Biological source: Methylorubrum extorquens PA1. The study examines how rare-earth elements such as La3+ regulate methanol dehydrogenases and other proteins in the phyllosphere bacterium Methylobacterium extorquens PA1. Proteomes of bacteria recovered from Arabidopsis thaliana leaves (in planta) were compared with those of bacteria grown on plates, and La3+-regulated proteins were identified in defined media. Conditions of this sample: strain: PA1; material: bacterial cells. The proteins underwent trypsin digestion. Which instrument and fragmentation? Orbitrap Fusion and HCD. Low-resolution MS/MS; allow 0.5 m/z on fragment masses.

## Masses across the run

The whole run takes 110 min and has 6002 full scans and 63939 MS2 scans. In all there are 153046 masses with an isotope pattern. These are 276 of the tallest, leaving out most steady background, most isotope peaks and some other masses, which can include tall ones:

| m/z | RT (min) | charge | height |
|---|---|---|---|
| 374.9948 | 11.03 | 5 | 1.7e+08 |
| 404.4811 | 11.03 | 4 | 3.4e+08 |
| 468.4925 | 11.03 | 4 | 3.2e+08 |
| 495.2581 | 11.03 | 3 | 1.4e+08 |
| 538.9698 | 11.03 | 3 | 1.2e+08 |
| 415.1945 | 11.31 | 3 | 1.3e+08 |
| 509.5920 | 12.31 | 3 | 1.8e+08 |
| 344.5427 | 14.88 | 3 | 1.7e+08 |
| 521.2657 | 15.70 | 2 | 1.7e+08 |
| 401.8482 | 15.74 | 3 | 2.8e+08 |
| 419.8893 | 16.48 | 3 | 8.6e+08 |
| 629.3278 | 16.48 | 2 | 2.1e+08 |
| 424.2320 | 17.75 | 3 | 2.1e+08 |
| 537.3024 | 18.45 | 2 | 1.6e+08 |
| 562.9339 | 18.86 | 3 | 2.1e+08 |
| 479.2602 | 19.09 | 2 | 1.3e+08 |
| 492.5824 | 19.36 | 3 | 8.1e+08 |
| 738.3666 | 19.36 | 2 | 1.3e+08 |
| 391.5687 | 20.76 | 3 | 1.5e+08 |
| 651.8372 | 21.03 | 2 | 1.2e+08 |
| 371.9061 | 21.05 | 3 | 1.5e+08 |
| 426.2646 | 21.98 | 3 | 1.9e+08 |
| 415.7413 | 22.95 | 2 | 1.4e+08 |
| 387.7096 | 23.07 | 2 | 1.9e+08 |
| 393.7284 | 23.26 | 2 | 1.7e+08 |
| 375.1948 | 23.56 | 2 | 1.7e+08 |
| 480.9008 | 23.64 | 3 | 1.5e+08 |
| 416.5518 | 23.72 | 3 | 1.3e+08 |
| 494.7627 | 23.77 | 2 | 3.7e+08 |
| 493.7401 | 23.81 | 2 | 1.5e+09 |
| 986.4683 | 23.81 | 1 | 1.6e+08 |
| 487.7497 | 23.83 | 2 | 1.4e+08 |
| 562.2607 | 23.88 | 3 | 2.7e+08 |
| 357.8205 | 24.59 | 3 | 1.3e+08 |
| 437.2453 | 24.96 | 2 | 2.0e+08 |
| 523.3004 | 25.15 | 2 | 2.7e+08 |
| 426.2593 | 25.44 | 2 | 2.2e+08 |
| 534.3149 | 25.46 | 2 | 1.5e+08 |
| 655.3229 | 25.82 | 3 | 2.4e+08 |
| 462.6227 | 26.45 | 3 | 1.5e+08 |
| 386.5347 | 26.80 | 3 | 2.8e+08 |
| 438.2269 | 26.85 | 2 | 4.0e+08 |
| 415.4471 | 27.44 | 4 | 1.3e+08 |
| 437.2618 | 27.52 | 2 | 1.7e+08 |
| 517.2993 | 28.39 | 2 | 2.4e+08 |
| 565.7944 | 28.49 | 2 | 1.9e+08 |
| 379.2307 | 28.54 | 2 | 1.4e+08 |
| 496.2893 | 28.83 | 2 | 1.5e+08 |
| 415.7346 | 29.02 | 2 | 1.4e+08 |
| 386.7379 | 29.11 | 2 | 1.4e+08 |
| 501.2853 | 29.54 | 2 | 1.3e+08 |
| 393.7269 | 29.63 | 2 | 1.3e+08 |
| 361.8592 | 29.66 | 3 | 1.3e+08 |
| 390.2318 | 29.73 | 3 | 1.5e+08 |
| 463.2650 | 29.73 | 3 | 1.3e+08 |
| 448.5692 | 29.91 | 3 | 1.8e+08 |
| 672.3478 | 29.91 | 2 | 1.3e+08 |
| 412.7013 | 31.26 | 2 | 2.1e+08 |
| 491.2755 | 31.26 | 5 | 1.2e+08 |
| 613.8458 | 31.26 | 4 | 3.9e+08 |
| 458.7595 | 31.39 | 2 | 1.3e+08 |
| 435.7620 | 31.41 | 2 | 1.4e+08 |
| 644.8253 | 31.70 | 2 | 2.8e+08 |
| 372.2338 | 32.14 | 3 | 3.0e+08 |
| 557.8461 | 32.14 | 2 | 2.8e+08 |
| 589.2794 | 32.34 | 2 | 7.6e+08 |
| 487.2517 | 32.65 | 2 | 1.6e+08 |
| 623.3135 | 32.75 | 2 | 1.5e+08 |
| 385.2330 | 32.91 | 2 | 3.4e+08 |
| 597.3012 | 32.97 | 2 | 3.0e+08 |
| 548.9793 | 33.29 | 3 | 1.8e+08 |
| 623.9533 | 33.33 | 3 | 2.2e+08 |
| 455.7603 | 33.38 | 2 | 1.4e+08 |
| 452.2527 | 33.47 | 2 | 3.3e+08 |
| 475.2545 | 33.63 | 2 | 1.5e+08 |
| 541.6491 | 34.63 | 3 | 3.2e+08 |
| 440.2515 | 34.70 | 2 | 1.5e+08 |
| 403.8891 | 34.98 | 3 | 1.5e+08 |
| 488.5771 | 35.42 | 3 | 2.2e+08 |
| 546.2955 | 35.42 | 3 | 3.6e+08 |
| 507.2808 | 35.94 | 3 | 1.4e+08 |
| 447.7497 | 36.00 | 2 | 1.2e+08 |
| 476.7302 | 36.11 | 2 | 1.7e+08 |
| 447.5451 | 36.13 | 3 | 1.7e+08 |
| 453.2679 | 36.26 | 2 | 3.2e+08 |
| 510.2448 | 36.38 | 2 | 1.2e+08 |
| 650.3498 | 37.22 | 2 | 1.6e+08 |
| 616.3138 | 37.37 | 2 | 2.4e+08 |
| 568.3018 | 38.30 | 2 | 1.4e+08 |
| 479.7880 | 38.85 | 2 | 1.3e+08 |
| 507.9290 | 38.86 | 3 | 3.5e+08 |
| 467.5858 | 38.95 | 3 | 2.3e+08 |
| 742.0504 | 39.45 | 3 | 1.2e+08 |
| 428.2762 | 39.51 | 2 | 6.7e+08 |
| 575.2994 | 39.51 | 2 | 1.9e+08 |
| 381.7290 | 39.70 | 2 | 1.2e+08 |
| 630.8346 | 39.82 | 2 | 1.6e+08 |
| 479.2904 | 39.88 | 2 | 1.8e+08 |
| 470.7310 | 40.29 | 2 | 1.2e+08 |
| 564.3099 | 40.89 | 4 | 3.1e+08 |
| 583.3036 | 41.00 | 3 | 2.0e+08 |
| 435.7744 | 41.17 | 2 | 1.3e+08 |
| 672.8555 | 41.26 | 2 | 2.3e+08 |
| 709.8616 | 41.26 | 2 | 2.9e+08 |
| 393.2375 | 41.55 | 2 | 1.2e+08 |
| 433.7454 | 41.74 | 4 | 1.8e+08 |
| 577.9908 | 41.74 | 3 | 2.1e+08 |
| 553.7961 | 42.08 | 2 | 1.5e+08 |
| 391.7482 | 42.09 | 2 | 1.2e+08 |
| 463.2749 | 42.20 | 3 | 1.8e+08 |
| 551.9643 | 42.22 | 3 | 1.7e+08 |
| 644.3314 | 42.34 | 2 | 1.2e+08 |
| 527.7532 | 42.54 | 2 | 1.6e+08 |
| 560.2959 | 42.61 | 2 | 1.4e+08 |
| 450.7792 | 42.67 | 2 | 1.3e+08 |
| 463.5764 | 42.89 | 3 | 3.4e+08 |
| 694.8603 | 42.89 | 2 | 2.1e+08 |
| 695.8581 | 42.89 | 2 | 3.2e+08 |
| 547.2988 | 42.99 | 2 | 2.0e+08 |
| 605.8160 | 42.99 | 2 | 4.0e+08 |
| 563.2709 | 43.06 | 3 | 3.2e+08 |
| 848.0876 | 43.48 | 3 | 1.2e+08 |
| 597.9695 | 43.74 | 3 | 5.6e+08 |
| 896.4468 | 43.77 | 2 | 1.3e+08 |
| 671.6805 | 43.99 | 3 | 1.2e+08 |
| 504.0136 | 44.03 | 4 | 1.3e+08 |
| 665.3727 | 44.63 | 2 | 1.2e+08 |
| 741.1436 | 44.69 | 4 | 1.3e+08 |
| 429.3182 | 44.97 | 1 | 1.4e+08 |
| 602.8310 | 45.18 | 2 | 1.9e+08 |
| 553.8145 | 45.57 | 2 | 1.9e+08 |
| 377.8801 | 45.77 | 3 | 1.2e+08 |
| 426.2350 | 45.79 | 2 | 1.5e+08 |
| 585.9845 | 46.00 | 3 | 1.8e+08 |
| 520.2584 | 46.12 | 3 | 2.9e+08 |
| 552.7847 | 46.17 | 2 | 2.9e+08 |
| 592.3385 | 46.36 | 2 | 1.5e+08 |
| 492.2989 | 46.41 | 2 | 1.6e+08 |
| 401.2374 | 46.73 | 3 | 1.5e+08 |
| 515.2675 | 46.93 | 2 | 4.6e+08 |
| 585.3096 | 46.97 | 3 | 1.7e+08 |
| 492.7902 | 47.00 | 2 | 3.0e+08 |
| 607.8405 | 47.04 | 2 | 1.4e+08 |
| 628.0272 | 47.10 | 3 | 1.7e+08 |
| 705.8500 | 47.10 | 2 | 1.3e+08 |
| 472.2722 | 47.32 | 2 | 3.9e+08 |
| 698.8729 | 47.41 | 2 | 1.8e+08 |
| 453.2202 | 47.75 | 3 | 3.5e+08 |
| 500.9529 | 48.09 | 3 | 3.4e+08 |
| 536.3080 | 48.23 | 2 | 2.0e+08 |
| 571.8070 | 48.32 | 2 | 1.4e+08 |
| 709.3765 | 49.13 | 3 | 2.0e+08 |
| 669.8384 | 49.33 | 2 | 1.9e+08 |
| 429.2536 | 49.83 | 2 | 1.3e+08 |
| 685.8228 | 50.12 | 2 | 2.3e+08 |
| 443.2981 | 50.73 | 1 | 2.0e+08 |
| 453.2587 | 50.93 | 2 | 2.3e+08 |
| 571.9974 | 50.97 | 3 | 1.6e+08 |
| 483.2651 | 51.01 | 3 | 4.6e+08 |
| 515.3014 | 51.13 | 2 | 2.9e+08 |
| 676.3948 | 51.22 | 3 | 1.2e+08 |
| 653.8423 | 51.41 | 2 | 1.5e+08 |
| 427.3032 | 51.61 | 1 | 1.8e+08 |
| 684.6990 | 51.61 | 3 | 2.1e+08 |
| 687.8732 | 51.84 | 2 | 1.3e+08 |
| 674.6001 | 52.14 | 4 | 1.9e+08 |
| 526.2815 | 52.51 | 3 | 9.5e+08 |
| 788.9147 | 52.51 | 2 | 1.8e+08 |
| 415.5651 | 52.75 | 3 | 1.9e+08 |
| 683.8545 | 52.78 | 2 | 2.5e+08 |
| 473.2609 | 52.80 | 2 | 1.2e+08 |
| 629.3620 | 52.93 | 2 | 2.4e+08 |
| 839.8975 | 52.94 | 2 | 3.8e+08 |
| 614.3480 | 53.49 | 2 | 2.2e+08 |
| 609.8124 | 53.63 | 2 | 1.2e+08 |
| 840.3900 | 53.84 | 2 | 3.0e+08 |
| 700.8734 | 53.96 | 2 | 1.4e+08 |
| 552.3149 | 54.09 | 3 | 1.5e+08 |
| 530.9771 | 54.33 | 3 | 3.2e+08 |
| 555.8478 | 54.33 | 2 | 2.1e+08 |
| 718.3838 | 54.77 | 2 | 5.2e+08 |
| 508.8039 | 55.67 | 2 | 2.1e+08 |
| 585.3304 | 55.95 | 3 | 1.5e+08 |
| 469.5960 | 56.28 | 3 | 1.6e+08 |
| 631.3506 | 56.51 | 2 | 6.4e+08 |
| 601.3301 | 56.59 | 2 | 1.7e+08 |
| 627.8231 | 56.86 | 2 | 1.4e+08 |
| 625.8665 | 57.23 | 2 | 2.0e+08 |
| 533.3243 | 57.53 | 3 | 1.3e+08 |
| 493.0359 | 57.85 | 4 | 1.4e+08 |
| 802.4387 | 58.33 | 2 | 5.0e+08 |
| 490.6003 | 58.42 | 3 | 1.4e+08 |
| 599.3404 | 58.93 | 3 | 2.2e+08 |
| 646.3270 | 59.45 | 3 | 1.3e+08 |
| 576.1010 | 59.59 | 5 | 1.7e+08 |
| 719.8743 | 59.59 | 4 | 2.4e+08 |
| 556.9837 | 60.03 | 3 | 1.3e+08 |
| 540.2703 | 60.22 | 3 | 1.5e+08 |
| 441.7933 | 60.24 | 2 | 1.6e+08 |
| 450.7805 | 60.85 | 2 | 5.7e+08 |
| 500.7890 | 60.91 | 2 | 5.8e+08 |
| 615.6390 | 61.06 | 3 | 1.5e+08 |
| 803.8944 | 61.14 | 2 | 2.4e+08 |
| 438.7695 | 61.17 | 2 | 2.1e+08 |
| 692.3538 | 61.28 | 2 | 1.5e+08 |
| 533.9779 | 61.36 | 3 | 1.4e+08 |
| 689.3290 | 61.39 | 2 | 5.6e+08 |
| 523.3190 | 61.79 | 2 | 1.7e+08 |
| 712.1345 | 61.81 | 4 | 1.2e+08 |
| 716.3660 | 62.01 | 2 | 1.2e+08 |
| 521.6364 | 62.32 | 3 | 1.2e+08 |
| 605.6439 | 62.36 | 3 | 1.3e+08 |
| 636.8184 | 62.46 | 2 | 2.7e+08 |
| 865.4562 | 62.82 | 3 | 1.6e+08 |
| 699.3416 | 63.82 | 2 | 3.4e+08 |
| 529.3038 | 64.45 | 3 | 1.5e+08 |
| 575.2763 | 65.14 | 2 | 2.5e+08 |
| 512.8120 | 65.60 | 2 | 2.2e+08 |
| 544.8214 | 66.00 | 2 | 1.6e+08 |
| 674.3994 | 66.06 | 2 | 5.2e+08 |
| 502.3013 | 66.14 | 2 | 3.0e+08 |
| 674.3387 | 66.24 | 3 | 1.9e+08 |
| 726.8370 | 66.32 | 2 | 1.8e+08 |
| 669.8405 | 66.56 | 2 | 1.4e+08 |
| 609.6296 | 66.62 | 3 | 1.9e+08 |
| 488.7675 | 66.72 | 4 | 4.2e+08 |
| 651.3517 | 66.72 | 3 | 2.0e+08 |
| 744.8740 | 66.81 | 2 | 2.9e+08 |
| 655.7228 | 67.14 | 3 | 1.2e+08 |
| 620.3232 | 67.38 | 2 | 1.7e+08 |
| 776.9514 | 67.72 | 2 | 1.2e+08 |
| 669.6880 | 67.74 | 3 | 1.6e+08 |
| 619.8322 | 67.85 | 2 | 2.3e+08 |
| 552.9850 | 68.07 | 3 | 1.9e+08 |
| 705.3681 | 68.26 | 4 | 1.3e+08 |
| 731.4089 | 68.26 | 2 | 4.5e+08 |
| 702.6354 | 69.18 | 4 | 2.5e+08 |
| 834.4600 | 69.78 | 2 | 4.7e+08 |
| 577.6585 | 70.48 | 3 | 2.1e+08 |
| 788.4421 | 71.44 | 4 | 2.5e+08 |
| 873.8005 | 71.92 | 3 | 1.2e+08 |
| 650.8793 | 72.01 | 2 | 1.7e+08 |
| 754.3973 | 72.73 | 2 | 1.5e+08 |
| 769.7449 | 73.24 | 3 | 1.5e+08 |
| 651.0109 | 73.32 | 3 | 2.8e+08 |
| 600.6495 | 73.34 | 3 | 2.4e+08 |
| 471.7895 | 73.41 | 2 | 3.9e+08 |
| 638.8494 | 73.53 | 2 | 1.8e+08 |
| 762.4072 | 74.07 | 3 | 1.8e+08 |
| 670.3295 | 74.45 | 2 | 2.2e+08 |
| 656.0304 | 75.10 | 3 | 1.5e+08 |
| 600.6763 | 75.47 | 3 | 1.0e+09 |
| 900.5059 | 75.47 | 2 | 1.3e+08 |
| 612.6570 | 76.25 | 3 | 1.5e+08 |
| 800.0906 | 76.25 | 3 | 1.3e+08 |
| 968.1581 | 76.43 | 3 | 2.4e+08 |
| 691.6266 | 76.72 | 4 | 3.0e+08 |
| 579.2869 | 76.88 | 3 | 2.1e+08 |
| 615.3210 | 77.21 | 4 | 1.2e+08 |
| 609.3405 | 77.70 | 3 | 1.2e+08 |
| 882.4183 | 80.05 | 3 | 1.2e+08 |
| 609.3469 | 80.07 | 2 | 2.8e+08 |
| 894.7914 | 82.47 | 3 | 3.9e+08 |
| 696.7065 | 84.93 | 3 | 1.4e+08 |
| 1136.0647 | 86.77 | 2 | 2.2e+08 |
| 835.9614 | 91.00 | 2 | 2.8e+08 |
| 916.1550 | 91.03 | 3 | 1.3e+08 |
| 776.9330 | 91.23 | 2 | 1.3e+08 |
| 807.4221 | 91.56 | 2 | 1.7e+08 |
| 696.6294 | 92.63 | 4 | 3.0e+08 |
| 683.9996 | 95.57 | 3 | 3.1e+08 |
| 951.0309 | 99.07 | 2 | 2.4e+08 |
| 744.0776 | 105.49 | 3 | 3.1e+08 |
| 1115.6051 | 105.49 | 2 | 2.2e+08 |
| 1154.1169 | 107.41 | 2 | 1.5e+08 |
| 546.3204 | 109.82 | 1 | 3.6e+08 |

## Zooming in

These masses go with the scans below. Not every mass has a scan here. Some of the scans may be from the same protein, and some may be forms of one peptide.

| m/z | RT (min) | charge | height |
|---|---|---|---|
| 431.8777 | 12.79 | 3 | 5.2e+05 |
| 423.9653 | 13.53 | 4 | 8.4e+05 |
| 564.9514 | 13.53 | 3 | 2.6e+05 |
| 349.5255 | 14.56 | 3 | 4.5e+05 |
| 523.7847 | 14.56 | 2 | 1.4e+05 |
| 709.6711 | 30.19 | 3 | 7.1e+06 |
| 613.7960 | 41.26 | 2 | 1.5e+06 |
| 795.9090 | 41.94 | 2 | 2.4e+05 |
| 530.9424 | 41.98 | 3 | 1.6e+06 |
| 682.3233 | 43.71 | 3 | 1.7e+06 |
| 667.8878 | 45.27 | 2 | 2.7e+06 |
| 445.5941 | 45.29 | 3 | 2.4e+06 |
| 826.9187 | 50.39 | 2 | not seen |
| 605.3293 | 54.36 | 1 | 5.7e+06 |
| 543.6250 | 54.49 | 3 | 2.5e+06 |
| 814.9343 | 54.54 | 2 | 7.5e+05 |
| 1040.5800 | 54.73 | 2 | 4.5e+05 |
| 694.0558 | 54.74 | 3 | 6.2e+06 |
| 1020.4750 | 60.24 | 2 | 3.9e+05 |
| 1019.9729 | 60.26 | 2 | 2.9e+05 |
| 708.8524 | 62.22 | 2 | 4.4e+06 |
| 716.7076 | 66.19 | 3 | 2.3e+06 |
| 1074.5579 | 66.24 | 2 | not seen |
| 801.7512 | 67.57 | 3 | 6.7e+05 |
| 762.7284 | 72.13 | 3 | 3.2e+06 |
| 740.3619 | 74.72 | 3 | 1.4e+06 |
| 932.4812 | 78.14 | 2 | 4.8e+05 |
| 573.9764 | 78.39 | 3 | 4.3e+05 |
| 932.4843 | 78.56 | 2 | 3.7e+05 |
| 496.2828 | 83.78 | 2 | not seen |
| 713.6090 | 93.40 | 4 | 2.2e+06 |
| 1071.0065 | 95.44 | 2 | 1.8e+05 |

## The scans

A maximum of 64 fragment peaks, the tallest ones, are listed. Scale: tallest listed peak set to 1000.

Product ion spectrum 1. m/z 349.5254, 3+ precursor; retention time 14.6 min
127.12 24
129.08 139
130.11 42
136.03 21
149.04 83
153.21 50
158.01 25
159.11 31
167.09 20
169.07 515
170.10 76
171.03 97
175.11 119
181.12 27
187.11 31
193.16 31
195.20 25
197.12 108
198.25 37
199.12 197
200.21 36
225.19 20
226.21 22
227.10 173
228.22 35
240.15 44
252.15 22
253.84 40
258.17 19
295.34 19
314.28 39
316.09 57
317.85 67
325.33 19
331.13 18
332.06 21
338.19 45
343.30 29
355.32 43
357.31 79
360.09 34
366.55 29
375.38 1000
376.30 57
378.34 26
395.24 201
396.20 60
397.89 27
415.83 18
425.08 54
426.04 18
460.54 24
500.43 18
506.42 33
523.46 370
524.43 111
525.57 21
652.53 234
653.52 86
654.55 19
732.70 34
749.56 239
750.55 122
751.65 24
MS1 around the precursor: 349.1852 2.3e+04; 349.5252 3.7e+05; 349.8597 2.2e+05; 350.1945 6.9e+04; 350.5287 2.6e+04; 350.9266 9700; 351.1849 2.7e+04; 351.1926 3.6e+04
Interpreted peaks:
175.11,y1
338.19,y2
523.46,y4
749.56,y6
375.38,y6(2+)
199.12,b2
355.32,b7(2+)
171.03,a2
395.24,y3 or b4
652.53,y5 or b6
136.03,imm. Y
750.55,y6 M+1
Sequences that fit: {"TPVPEKGYR": 0.99}

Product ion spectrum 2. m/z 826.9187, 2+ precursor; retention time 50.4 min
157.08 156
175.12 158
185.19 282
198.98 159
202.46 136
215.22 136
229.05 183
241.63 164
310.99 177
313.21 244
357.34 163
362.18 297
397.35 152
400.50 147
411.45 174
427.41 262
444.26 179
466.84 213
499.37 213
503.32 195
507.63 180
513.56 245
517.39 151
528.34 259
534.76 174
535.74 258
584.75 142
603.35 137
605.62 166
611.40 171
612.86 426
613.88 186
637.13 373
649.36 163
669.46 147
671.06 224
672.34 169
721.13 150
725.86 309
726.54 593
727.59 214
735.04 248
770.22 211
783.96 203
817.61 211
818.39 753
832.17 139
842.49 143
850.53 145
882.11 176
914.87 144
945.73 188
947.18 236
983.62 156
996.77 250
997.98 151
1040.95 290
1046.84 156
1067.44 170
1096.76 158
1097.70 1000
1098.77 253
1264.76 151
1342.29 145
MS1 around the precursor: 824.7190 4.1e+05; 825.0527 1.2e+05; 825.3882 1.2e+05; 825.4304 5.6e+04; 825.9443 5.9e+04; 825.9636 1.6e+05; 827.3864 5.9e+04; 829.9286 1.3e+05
Interpreted peaks:
362.18,y3
983.62,y9
1097.70,y11
671.06,y13(2+)
735.04,y14(2+)
185.19,b2
313.21,b3
725.86,y14-18(2+)
157.08,a2
528.34,a5
818.39,p-18(2+)
1098.77,y11 M+1
Sequences that fit: {"LAQGWGGGAGWHLSQK": 0.90}

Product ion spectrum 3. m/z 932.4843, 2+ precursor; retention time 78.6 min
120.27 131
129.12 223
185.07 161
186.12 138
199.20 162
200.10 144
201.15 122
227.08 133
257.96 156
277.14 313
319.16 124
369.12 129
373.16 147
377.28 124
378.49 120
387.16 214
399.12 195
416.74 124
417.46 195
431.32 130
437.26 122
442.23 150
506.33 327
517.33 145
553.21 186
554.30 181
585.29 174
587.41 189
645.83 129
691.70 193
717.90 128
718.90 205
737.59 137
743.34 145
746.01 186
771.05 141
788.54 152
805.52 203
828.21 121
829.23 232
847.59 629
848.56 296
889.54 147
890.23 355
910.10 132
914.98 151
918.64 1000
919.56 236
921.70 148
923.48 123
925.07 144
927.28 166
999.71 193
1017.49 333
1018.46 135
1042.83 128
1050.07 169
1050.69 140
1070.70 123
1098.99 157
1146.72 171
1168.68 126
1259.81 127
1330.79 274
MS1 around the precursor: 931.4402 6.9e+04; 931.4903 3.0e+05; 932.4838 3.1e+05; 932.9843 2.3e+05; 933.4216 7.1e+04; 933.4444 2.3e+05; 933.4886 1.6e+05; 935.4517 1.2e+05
Interpreted peaks:
918.64,y8
1017.49,y9
1146.72,y10
1259.81,y11
1330.79,y12
277.14,b2
587.41,b6-18
506.33,a5
847.59,y7 or b8
999.71,b10-18 or y9-18
923.48,p-18(2+)
120.27,imm. F
919.56,y8 M+1
1018.46,y9 M+1
Sequences that fit: {"EFTGVALEVAPNQSFVR": 0.99}

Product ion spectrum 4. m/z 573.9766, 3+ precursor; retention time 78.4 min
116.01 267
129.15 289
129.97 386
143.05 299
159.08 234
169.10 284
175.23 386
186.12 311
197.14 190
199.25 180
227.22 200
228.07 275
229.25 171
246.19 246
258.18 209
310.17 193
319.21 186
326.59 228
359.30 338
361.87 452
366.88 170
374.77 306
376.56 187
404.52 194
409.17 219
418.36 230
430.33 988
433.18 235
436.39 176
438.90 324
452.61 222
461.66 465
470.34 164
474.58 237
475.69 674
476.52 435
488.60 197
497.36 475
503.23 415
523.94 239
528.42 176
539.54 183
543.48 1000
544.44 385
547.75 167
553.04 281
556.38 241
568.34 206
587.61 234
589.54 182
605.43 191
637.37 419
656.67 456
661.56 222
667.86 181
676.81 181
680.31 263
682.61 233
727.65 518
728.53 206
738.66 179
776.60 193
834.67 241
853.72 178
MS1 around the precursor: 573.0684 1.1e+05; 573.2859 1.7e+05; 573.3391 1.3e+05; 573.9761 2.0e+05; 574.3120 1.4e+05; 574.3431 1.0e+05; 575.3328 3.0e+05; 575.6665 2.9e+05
Interpreted peaks:
175.23,y1
359.30,y3
430.33,y4
543.48,y5
656.67,y6
727.65,y7
637.37,b8
319.21,b8(2+)
461.66,b11(2+)
497.36,b12(2+)
589.54,b14(2+)
366.88,b9-18(2+)
523.94,b13-18(2+)
159.08,a2
568.34,p-18(3+)
544.44,y5 M+1
728.53,y7 M+1
Sequences that fit: {"ADHGAAGGLDGAALLAALR": 0.99}

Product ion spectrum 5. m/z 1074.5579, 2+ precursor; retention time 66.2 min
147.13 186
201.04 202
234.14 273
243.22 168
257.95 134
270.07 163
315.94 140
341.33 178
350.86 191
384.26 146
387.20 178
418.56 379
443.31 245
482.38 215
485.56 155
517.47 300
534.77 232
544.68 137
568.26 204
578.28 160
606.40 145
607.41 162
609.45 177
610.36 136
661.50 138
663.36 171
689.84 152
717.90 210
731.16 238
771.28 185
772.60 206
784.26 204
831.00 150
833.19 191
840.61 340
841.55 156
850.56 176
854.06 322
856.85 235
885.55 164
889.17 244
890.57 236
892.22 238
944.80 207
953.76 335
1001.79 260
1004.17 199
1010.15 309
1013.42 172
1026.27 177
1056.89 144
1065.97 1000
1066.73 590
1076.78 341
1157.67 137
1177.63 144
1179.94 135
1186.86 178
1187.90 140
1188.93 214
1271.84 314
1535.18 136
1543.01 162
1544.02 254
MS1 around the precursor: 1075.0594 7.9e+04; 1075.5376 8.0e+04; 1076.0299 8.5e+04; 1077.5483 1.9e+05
Interpreted peaks:
147.13,y1
234.14,y2
418.56,y4
517.47,y5
856.85,y8
1186.86,y11
1543.01,y15
889.17,y17(2+)
953.76,y18(2+)
1010.15,y19(2+)
243.22,b2
443.31,b4
606.40,b5
663.36,b6
578.28,a5
1065.97,p-18(2+)
1187.90,y11 M+1
Sequences that fit: {"ELEAYGEGLSDKPEIVALSK": 0.99}

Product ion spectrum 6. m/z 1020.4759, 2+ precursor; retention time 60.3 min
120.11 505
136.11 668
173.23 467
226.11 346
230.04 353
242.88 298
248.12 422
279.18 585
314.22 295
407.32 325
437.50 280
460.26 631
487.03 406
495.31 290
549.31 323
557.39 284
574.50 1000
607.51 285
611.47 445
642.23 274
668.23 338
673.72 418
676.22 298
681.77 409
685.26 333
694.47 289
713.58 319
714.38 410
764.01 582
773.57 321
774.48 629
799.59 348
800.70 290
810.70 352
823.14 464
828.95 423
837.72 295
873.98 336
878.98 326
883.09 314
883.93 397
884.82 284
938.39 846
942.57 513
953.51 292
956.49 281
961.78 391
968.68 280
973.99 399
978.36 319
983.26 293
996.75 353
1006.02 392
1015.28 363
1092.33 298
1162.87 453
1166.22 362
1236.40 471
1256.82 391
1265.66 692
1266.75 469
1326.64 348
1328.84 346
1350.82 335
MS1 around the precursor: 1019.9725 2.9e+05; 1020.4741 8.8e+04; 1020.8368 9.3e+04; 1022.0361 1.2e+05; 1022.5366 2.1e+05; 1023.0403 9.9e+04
Interpreted peaks:
248.12,y3
549.31,y6
774.48,y8
1326.64,y13
764.01,y15(2+)
279.18,b2
713.58,b6
1265.66,b11
495.31,b4-18
120.11,imm. F
1266.75,b11 M+1
Sequences that fit: {"YDFSAEAPRVEPQATETAG isolated at M+1": 0.85}

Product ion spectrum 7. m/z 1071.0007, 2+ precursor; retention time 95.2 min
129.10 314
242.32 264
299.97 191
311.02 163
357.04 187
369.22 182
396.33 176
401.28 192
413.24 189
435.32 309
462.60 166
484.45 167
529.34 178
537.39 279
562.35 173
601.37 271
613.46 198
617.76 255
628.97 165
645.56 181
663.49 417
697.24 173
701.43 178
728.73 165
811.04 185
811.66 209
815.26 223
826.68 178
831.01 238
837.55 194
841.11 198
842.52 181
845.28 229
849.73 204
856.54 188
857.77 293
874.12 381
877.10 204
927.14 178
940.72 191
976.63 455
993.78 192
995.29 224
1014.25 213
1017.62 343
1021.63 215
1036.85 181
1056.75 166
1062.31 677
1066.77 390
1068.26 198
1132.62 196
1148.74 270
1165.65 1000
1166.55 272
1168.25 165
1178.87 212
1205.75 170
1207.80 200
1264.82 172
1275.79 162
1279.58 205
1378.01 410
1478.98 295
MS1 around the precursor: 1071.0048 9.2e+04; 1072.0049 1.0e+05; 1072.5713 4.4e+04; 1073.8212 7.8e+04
Interpreted peaks:
617.76,y6
993.78,y10
1165.65,y12
1264.82,y13
1378.01,y14
1478.98,y15
663.49,b6
976.63,b9
1148.74,b11
1279.58,b12
369.22,b4-18
645.56,b6-18
849.73,a8
1062.31,p-18(2+)
1166.55,y12 M+1
Sequences that fit: {"TPMGFETLVGDMGSTLSGGQR": 0.90}

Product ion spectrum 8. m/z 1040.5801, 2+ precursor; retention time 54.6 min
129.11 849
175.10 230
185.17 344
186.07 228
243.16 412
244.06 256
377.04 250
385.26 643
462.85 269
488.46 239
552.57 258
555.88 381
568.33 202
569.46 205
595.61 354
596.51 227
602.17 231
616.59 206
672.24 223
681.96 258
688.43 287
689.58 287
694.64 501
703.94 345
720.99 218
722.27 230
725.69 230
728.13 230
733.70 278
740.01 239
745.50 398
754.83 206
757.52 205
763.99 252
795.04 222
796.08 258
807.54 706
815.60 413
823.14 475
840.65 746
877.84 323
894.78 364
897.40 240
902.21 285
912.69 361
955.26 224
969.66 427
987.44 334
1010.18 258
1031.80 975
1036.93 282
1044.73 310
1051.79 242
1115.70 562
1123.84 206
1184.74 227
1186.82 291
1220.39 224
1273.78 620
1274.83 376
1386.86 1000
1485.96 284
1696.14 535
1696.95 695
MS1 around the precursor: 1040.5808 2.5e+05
Interpreted peaks:
175.10,y1
488.46,y4
616.59,y5
1044.73,y10
1115.70,y11
1186.82,y12
1273.78,y13
1386.86,y14
1485.96,y15
1696.14,y17
912.69,y18(2+)
969.66,y20(2+)
385.26,b5
595.61,b7
694.64,b8
807.54,b9
894.78,b10
1036.93,b12
1123.84,b13
897.40,b20(2+)
1031.80,p-18(2+)
1274.83,y13 M+1
1696.95,y17 M+1
Sequences that fit: {"AAGGKPLVLSAASGQGVQEALR": 0.99}

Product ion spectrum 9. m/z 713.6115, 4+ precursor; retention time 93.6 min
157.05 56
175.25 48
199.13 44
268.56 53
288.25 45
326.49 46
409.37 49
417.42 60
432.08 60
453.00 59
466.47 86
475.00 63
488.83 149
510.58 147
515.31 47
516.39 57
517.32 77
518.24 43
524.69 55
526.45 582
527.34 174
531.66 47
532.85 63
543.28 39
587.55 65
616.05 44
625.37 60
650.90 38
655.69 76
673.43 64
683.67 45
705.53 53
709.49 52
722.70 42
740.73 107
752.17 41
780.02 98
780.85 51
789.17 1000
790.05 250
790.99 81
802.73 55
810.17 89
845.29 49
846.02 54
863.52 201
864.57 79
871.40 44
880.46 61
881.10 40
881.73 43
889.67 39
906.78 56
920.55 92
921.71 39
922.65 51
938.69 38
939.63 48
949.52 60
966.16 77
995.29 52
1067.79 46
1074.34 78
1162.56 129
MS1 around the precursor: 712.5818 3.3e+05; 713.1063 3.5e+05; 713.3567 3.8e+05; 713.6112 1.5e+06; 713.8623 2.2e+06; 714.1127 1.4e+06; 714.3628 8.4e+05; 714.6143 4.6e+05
Interpreted peaks:
517.32,y5
673.43,y7
939.63,y9
740.73,y15(2+)
789.17,y16(2+)
526.45,y16(3+)
938.69,y19(2+)
995.29,y20(2+)
863.52,b7
488.83,b8(2+)
1162.56,b10
780.02,y16-18(2+)
864.57,b7 M+1
Sequences that fit: {"SDEREFVLADIPGLIEGAHEGVGLGDR": 0.99}

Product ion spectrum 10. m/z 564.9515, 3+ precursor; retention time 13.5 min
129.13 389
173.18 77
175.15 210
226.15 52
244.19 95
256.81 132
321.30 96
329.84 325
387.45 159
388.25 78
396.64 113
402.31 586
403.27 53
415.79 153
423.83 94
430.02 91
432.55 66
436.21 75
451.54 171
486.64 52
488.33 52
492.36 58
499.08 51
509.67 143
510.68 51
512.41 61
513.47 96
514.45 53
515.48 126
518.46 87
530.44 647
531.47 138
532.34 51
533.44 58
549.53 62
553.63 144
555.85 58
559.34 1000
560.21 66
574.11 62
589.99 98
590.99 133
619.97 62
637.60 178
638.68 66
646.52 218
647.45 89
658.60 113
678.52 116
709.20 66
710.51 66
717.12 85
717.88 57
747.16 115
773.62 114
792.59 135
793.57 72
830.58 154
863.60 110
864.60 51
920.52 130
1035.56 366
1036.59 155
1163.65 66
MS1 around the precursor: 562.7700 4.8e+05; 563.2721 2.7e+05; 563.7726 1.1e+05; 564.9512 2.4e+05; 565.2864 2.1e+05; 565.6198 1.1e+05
Interpreted peaks:
175.15,y1
173.18,y3(2+)
402.31,y4
530.44,y5
658.60,y6
329.84,y6(2+)
773.62,y7
387.45,y7(2+)
830.58,y8
415.79,y8(2+)
451.54,y9(2+)
589.99,y11(2+)
244.19,b3
515.48,b5
678.52,b6
792.59,b7
863.60,b8
432.55,b8(2+)
920.52,b9
1035.56,b10
518.46,b10(2+)
1163.65,b11
646.52,b12(2+)
710.51,b14(2+)
512.41,y5-18
513.47,y5-17
226.15,b3-18
637.60,b12-18(2+)
559.34,p-18(3+)
403.27,y4 M+1
531.47,y5 M+1
793.57,b7 M+1
864.60,b8 M+1
1036.59,b10 M+1
Sequences that fit: {"SGVRDYNAGDKQGAVR": 0.99}

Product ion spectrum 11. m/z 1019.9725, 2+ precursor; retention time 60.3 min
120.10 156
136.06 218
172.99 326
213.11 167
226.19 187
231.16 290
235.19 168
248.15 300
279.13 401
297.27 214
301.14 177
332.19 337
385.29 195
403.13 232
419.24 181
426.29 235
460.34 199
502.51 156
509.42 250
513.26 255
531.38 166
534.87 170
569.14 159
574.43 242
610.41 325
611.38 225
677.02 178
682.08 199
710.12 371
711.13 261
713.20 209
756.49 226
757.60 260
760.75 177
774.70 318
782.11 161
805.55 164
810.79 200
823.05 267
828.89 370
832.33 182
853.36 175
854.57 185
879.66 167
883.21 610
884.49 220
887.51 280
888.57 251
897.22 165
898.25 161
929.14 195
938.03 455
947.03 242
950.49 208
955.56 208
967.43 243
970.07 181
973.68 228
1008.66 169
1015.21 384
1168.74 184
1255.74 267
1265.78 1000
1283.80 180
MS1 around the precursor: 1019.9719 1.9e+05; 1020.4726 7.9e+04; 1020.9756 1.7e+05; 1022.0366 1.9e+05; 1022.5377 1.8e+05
Interpreted peaks:
248.15,y3
774.70,y8
1255.74,y12
279.13,b2
426.29,b3
513.26,b4
713.20,b6
1265.78,b11
682.08,b12(2+)
460.34,y5-18
531.38,y6-18
853.36,a8
756.49,a7 or y8-18
120.10,imm. F
Sequences that fit: {"YDFSAEAPRVEPQATETAG": 0.99}

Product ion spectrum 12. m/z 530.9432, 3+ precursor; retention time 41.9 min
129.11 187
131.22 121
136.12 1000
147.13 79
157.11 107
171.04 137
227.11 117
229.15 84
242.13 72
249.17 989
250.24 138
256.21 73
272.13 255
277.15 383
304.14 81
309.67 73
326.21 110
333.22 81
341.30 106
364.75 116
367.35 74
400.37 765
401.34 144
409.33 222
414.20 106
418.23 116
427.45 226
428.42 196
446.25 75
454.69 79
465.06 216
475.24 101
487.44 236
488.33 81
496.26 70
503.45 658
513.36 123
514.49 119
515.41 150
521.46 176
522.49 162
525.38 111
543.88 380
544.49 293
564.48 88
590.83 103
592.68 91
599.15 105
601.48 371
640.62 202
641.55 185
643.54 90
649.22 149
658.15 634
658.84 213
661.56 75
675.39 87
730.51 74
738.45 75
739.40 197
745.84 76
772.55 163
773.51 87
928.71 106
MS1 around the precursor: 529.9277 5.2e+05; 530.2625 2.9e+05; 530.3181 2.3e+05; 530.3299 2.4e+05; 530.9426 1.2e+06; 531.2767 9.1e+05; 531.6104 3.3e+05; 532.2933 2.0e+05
Interpreted peaks:
147.13,y1
400.37,y3
643.54,y5
772.55,y6
928.71,y8
465.06,y8(2+)
543.88,y10(2+)
601.48,y11(2+)
658.15,y12(2+)
739.40,y13(2+)
277.15,b2
129.11,y1-18
730.51,y13-18(2+)
249.17,a2
487.44,b4-18 or y13-18(3+)
515.41,y4 or y9(2+)
525.38,p-18(3+)
136.12,imm. Y
401.34,y3 M+1
773.51,y6 M+1
Sequences that fit: {"LYLDGTGVEQDPRK": 0.99}

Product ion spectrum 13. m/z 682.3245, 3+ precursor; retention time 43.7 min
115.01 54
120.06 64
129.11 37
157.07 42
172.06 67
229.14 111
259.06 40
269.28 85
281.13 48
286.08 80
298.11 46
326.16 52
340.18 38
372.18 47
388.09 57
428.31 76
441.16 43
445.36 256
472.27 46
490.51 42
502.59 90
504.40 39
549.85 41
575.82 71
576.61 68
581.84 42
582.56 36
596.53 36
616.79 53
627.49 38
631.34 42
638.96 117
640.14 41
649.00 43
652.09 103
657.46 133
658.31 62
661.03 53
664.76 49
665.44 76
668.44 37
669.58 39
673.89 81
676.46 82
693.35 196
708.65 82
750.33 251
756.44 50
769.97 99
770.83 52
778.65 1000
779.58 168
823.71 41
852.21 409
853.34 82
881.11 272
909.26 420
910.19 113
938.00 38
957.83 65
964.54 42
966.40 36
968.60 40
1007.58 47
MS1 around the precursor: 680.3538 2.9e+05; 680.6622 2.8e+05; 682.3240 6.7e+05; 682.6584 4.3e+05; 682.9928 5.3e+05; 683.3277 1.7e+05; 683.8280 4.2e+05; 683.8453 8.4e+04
Interpreted peaks:
502.59,y9(2+)
575.82,y10(2+)
750.33,y13(2+)
778.65,y14(2+)
909.26,y17(2+)
115.01,b2
229.14,b3
286.08,b4
157.07,y1-18
472.27,b6-18
657.46,y11(2+) or b14-18(2+)
852.21,y15(2+) or b17(2+)
676.46,p-18(3+)
120.06,imm. F
Sequences that fit: {"GGNGGFGNAYFTTSTNRAPR": 0.99}

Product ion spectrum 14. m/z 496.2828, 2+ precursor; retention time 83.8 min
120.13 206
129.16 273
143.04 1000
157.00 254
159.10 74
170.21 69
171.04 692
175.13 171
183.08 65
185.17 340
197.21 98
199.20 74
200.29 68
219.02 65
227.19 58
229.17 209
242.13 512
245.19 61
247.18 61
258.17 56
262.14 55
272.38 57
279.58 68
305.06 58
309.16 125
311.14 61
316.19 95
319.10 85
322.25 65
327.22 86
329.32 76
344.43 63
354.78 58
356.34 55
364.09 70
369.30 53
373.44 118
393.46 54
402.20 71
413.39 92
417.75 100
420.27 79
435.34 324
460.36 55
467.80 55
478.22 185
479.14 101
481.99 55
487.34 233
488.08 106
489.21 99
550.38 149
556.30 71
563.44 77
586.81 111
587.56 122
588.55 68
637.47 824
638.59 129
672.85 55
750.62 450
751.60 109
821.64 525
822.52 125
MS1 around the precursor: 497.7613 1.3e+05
Interpreted peaks:
175.13,y1
322.25,y2
435.34,y3
550.38,y4
637.47,y5
750.62,y6
821.64,y7
467.80,y8(2+)
171.04,b2
242.13,b3
143.04,a2
487.34,p-18(2+)
120.13,imm. F
638.59,y5 M+1
751.60,y6 M+1
822.52,y7 M+1
Sequences that fit: {"GLALSDLFR": 0.99}

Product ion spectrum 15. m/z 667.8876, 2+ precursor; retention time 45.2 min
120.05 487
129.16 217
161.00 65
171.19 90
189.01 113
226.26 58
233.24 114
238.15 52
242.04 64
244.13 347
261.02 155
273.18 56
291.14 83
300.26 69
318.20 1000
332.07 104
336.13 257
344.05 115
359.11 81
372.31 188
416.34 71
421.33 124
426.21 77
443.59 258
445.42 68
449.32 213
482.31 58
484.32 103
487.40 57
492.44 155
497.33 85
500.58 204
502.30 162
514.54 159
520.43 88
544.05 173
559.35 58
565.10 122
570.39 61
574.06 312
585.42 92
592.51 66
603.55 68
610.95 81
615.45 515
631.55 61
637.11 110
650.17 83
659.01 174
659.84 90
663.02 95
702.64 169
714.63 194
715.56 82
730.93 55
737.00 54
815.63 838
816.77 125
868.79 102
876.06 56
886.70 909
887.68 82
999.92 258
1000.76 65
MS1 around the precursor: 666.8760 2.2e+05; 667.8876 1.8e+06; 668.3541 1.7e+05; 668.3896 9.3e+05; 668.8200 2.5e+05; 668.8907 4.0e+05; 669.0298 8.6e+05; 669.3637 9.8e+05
Interpreted peaks:
244.13,y2
372.31,y3
443.59,y4
514.54,y5
615.45,y6
714.63,y7
815.63,y8
886.70,y9
999.92,y10
500.58,y10(2+)
574.06,y11(2+)
189.01,b2
336.13,b3
449.32,b4
520.43,b5
129.16,y1-18
226.26,y2-18
497.33,y5-17
171.19,b2-18
318.20,b3-18
502.30,b5-18
603.55,b6-18
702.64,b7-18
421.33,a4
492.44,a5
659.01,p-18(2+)
120.05,imm. F
715.56,y7 M+1
816.77,y8 M+1
887.68,y9 M+1
1000.76,y10 M+1
Sequences that fit: {"STFLATVTAAKPK": 0.99}

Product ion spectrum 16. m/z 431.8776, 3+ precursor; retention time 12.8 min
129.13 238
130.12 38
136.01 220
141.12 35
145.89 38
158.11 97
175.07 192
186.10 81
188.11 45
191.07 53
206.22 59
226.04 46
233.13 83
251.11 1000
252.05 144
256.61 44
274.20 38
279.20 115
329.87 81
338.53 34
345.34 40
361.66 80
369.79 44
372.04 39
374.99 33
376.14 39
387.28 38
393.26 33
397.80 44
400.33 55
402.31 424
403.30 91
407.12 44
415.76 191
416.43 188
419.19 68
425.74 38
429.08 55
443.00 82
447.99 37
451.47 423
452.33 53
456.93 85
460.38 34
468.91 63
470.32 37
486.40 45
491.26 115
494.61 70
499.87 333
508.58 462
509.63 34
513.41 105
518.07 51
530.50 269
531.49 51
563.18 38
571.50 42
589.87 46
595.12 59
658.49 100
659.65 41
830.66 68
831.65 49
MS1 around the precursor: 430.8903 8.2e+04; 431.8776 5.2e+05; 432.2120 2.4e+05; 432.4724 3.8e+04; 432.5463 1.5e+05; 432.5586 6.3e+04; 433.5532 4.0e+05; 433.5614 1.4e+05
Compared with scan 10, the neutral mass is about 399.22 Da lighter. Shared peaks include that scan's y5, y6, y6(2+), y7(2+), y8, y8(2+), y9(2+) and y11(2+). Moved by the same mass: scan 10's b6 to 279.20 (b2 here), b7 to 393.26 (b3 here).
Interpreted peaks:
175.07,y1
274.20,y2
345.34,y3
402.31,y4
530.50,y5
658.49,y6
329.87,y6(2+)
387.28,y7(2+)
830.66,y8
415.76,y8(2+)
451.47,y9(2+)
508.58,y10(2+)
589.87,y11(2+)
279.20,b2
393.26,b3
158.11,y1-17
513.41,y5-17
376.14,b3-17
251.11,a2
136.01,imm. Y
403.30,y4 M+1
531.49,y5 M+1
659.65,y6 M+1
Sequences that fit: {"DYNAGDKQGAVR": 0.99}

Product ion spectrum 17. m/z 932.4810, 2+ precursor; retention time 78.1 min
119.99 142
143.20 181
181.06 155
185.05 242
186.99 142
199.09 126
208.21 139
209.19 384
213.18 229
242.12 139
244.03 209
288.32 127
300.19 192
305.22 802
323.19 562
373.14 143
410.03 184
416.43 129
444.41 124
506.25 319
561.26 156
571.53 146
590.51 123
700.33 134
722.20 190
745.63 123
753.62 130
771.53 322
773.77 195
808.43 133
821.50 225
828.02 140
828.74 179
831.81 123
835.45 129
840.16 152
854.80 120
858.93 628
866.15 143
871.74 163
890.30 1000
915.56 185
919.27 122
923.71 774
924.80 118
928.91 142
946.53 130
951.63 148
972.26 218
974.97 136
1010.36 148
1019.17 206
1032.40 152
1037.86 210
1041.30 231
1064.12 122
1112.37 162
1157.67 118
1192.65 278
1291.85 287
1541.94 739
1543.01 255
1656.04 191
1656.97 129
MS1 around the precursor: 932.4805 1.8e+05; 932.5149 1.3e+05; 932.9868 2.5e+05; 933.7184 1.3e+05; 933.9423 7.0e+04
Interpreted peaks:
288.32,y2
700.33,y5
831.81,y6
1541.94,y13
771.53,y13(2+)
1656.04,y14
828.74,y14(2+)
209.19,b2
323.19,b3
590.51,b6
305.22,b3-18
181.06,a2
923.71,p-18(2+)
1543.01,y13 M+1
1656.97,y14 M+1
Sequences that fit: {"HANPGLEGQEMWLILR": 0.90}

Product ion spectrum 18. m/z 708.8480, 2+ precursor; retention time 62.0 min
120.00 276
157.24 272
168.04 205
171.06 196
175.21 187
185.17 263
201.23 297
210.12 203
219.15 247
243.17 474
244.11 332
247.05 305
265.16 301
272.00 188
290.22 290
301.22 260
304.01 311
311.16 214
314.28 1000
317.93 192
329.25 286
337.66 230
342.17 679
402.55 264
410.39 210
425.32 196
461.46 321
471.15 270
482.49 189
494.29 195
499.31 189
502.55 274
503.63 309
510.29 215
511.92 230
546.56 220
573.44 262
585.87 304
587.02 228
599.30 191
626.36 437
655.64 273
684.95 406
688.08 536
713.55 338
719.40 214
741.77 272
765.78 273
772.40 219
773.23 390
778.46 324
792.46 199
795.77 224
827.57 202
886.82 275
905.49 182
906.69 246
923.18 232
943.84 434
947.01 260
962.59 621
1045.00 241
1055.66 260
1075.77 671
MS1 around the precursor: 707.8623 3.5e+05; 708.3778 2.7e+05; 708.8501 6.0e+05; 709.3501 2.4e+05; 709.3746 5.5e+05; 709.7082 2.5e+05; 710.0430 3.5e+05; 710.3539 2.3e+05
Interpreted peaks:
175.21,y1
290.22,y2
905.49,y8
962.59,y9
1075.77,y10
243.17,b3
342.17,b4
626.36,b8
157.24,y1-18
494.29,b6-18
314.28,a4
Sequences that fit: {"AGNVIGGGDWSLDR": 0.99}

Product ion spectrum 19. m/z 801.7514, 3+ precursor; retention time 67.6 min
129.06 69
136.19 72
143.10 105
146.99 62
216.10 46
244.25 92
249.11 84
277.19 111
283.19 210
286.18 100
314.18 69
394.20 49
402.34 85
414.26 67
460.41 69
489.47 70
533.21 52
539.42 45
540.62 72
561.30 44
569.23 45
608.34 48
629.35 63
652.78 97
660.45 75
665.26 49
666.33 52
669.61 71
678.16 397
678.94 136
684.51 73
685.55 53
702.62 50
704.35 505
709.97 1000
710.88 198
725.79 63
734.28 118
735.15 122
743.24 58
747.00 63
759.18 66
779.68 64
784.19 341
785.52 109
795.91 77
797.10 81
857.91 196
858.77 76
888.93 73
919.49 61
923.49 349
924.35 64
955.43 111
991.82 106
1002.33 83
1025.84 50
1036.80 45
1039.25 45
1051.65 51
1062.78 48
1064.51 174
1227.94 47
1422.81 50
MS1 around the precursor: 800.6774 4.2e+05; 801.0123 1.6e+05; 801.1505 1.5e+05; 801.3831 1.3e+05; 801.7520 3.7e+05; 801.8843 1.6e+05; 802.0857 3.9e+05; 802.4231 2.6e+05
Interpreted peaks:
146.99,y1
402.34,y4
629.35,y12(2+)
678.16,y13(2+)
734.28,y14(2+)
784.19,y15(2+)
857.91,y16(2+)
1064.51,y20(2+)
709.97,y20(3+)
277.19,b2
129.06,y1-18
919.49,b8-17
249.11,a2
136.19,imm. Y
Sequences that fit: {"IYPGQMFVLPNNESKPSVPSAK": 0.90}

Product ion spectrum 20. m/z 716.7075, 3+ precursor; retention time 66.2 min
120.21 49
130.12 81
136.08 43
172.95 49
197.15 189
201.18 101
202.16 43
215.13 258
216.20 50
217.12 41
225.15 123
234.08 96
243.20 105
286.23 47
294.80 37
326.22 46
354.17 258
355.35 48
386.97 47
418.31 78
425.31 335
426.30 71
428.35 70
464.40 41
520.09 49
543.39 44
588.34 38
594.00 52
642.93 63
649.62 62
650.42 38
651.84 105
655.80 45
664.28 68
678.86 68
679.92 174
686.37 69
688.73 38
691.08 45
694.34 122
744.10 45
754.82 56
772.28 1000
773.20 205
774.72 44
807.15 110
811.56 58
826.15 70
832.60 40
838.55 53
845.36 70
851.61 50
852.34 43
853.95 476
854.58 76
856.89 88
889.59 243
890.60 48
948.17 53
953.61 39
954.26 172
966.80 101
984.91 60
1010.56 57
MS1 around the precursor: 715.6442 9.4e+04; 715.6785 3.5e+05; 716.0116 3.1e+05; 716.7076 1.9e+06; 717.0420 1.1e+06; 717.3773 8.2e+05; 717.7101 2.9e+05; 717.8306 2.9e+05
The same neutral mass as scan 5, at another charge and at about the same time. Recurring here: that scan's b2, y2, y4 and y18(2+).
Interpreted peaks:
234.08,y2
418.31,y4
594.00,y11(2+)
772.28,y15(2+)
853.95,y16(2+)
953.61,y18(2+)
243.20,b2
130.12,y1-17
838.55,y8-18
225.15,b2-18
354.17,b3-18
588.34,b5-18
215.13,a2
425.31,b4-18 or b8(2+)
856.89,b16-18(2+) or y8
136.08,imm. Y
355.35,b3-18 M+1
Sequences that fit: {"ELEAYGEGLSDKPEIVALSK": 0.99}

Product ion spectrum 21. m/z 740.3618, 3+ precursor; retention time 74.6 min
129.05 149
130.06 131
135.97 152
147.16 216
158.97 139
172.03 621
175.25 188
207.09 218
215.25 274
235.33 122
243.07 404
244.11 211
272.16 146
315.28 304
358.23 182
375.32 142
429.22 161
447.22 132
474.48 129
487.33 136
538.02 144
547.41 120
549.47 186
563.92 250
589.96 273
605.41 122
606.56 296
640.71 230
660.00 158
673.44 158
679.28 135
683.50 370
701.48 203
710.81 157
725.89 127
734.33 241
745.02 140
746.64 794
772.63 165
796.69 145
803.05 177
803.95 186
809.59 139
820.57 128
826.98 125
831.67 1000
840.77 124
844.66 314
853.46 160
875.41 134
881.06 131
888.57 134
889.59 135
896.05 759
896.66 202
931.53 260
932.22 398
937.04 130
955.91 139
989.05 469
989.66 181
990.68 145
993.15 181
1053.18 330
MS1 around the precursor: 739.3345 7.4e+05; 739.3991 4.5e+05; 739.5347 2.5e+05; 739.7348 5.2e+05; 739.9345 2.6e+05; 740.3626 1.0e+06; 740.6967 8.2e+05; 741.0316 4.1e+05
Interpreted peaks: none made
Sequences that fit: unknown

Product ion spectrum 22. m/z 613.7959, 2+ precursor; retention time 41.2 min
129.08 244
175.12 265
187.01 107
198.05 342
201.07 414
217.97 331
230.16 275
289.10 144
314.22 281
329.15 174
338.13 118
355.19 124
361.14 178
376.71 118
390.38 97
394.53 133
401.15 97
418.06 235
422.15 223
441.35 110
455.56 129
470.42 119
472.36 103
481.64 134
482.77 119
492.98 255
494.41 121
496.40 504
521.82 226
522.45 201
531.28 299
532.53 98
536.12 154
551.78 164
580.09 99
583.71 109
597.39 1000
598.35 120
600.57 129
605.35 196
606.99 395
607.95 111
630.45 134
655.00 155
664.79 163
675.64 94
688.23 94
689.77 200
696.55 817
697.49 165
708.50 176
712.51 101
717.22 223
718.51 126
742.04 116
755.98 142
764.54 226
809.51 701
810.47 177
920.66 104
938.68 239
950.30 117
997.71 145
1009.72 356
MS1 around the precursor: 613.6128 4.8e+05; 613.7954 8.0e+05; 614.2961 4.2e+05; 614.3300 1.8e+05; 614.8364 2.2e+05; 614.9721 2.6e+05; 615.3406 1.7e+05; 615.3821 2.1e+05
Interpreted peaks:
175.12,y1
338.13,y2
496.40,y4
597.39,y5
696.55,y6
809.51,y7
938.68,y8
1009.72,y9
217.97,b2
289.10,b3
418.06,b4
531.28,b5
630.45,b6
598.35,y5 M+1
697.49,y6 M+1
810.47,y7 M+1
Sequences that fit: {"GC[Carbamidomethyl]AELVTSAYR": 0.99}

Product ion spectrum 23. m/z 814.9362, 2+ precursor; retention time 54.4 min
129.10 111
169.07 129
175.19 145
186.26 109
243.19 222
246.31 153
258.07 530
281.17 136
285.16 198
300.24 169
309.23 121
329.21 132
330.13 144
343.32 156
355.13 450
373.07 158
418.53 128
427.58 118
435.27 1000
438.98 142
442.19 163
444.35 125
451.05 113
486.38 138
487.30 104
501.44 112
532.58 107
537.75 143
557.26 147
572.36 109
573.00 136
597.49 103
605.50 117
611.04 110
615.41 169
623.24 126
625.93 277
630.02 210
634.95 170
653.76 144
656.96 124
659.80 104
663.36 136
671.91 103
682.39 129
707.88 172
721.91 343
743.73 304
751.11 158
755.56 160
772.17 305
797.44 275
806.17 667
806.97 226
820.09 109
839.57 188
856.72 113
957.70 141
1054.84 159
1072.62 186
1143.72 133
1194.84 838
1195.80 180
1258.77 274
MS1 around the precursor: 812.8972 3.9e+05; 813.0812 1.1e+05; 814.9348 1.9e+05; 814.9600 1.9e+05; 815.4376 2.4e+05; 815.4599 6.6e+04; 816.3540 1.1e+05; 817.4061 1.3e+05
Interpreted peaks:
175.19,y1
246.31,y2
615.41,y5
743.73,y6
856.72,y7
957.70,y8
1072.62,y9
1143.72,y10
1258.77,y11
630.02,y11(2+)
721.91,y13(2+)
258.07,b3
486.38,b5
557.26,b6
839.57,y7-17
169.07,b2-18
343.32,a4
806.17,p-18(2+)
Sequences that fit: {"ADALDADTLKQQLAR": 0.99}

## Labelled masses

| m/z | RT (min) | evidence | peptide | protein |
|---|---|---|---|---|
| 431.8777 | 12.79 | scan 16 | DYNAGDKQGAVR | Exopolysaccharide biosynthesis protein (A0A1S1NYF2) |
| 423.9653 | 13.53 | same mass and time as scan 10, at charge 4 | SGVRDYNAGDKQGAVR | Exopolysaccharide biosynthesis protein (A0A1S1NYF2) |
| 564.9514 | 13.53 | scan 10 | SGVRDYNAGDKQGAVR | Exopolysaccharide biosynthesis protein (A0A1S1NYF2) |
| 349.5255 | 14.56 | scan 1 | TPVPEKGYR | Exopolysaccharide biosynthesis protein (A0A1S1NYF2) |
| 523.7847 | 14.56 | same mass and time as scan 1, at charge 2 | TPVPEKGYR | Exopolysaccharide biosynthesis protein (A0A1S1NYF2) |
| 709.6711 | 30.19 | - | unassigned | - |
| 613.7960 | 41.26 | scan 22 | GC[Carbamidomethyl]AELVTSAYR | rfbG |
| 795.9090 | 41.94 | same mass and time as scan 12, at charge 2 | LYLDGTGVEQDPRK | Exopolysaccharide biosynthesis protein (A0A1S1NYF2) |
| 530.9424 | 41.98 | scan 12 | LYLDGTGVEQDPRK | Exopolysaccharide biosynthesis protein (A0A1S1NYF2) |
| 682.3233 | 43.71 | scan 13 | GGNGGFGNAYFTTSTNRAPR | obg |
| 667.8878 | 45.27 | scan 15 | STFLATVTAAKPK | obg |
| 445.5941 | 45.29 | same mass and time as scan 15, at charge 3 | STFLATVTAAKPK | obg |
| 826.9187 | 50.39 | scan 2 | LAQGWGGGAGWHLSQK | rfbG |
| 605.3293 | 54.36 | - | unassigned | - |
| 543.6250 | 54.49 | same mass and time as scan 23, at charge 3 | ADALDADTLKQQLAR | obg |
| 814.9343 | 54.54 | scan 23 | ADALDADTLKQQLAR | obg |
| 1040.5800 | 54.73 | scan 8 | AAGGKPLVLSAASGQGVQEALR | obg |
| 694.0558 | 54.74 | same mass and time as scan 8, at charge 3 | AAGGKPLVLSAASGQGVQEALR | obg |
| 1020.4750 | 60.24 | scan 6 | YDFSAEAPRVEPQATETAG isolated at M+1 | ABC transporter ATPase component, putative bacteriocin/pheromone secretion protein (A0A2N9AKV5) |
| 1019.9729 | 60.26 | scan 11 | YDFSAEAPRVEPQATETAG | ABC transporter ATPase component, putative bacteriocin/pheromone secretion protein (A0A2N9AKV5) |
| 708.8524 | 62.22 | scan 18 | AGNVIGGGDWSLDR | rfbG |
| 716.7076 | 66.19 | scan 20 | ELEAYGEGLSDKPEIVALSK | obg |
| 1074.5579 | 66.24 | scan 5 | ELEAYGEGLSDKPEIVALSK | obg |
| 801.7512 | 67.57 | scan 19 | IYPGQMFVLPNNESKPSVPSAK | Peptidoglycan-binding LysM (B7KVN6) |
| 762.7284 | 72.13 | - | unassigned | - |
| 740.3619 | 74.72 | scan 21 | unassigned | - |
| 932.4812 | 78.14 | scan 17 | HANPGLEGQEMWLILR | obg |
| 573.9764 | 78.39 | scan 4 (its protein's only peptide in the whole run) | ADHGAAGGLDGAALLAALR | ABC transporter ATP-binding protein (A0AAX3WAL6) (rests on one peptide) |
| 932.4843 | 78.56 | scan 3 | EFTGVALEVAPNQSFVR | ABC transporter ATPase component, putative bacteriocin/pheromone secretion protein (A0A2N9AKV5) |
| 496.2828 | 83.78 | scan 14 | GLALSDLFR | ABC transporter ATPase component, putative bacteriocin/pheromone secretion protein (A0A2N9AKV5) |
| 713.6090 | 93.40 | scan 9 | SDEREFVLADIPGLIEGAHEGVGLGDR | obg |
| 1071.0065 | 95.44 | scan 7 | TPMGFETLVGDMGSTLSGGQR | ABC transporter ATPase component, putative bacteriocin/pheromone secretion protein (A0A2N9AKV5) |

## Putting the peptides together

- Scans 1, 10, 12 and 16: 4 peptides of Exopolysaccharide biosynthesis protein (BK022_16795, A0A1S1NYF2, Methylorubrum extorquens). These scans cover residues 52-60, 68-83 and 191-204 of its 295 residues.
- Scans 2, 18 and 22: 3 peptides of Cdp-glucose 4,6-dehydratase (rfbG, A0A2N9AX94, Methylorubrum extorquens). These scans cover residues 165-175, 193-206 and 280-295 of its 368 residues.
- Scans 3, 6, 7, 11 and 14: 4 peptides of ABC transporter ATPase component, putative bacteriocin/pheromone secretion protein (TK0001_1395, A0A2N9AKV5, Methylorubrum extorquens). These scans cover residues 131-147, 153-161, 624-644 and 705-723 of its 723 residues.
- Scans 5, 8, 9, 13, 15, 17, 20 and 23: 7 peptides of GTPase Obg (obg, A9VYM4, Methylorubrum extorquens). These scans cover residues 120-155, 173-185, 203-229, 261-295 and 299-320 of its 344 residues.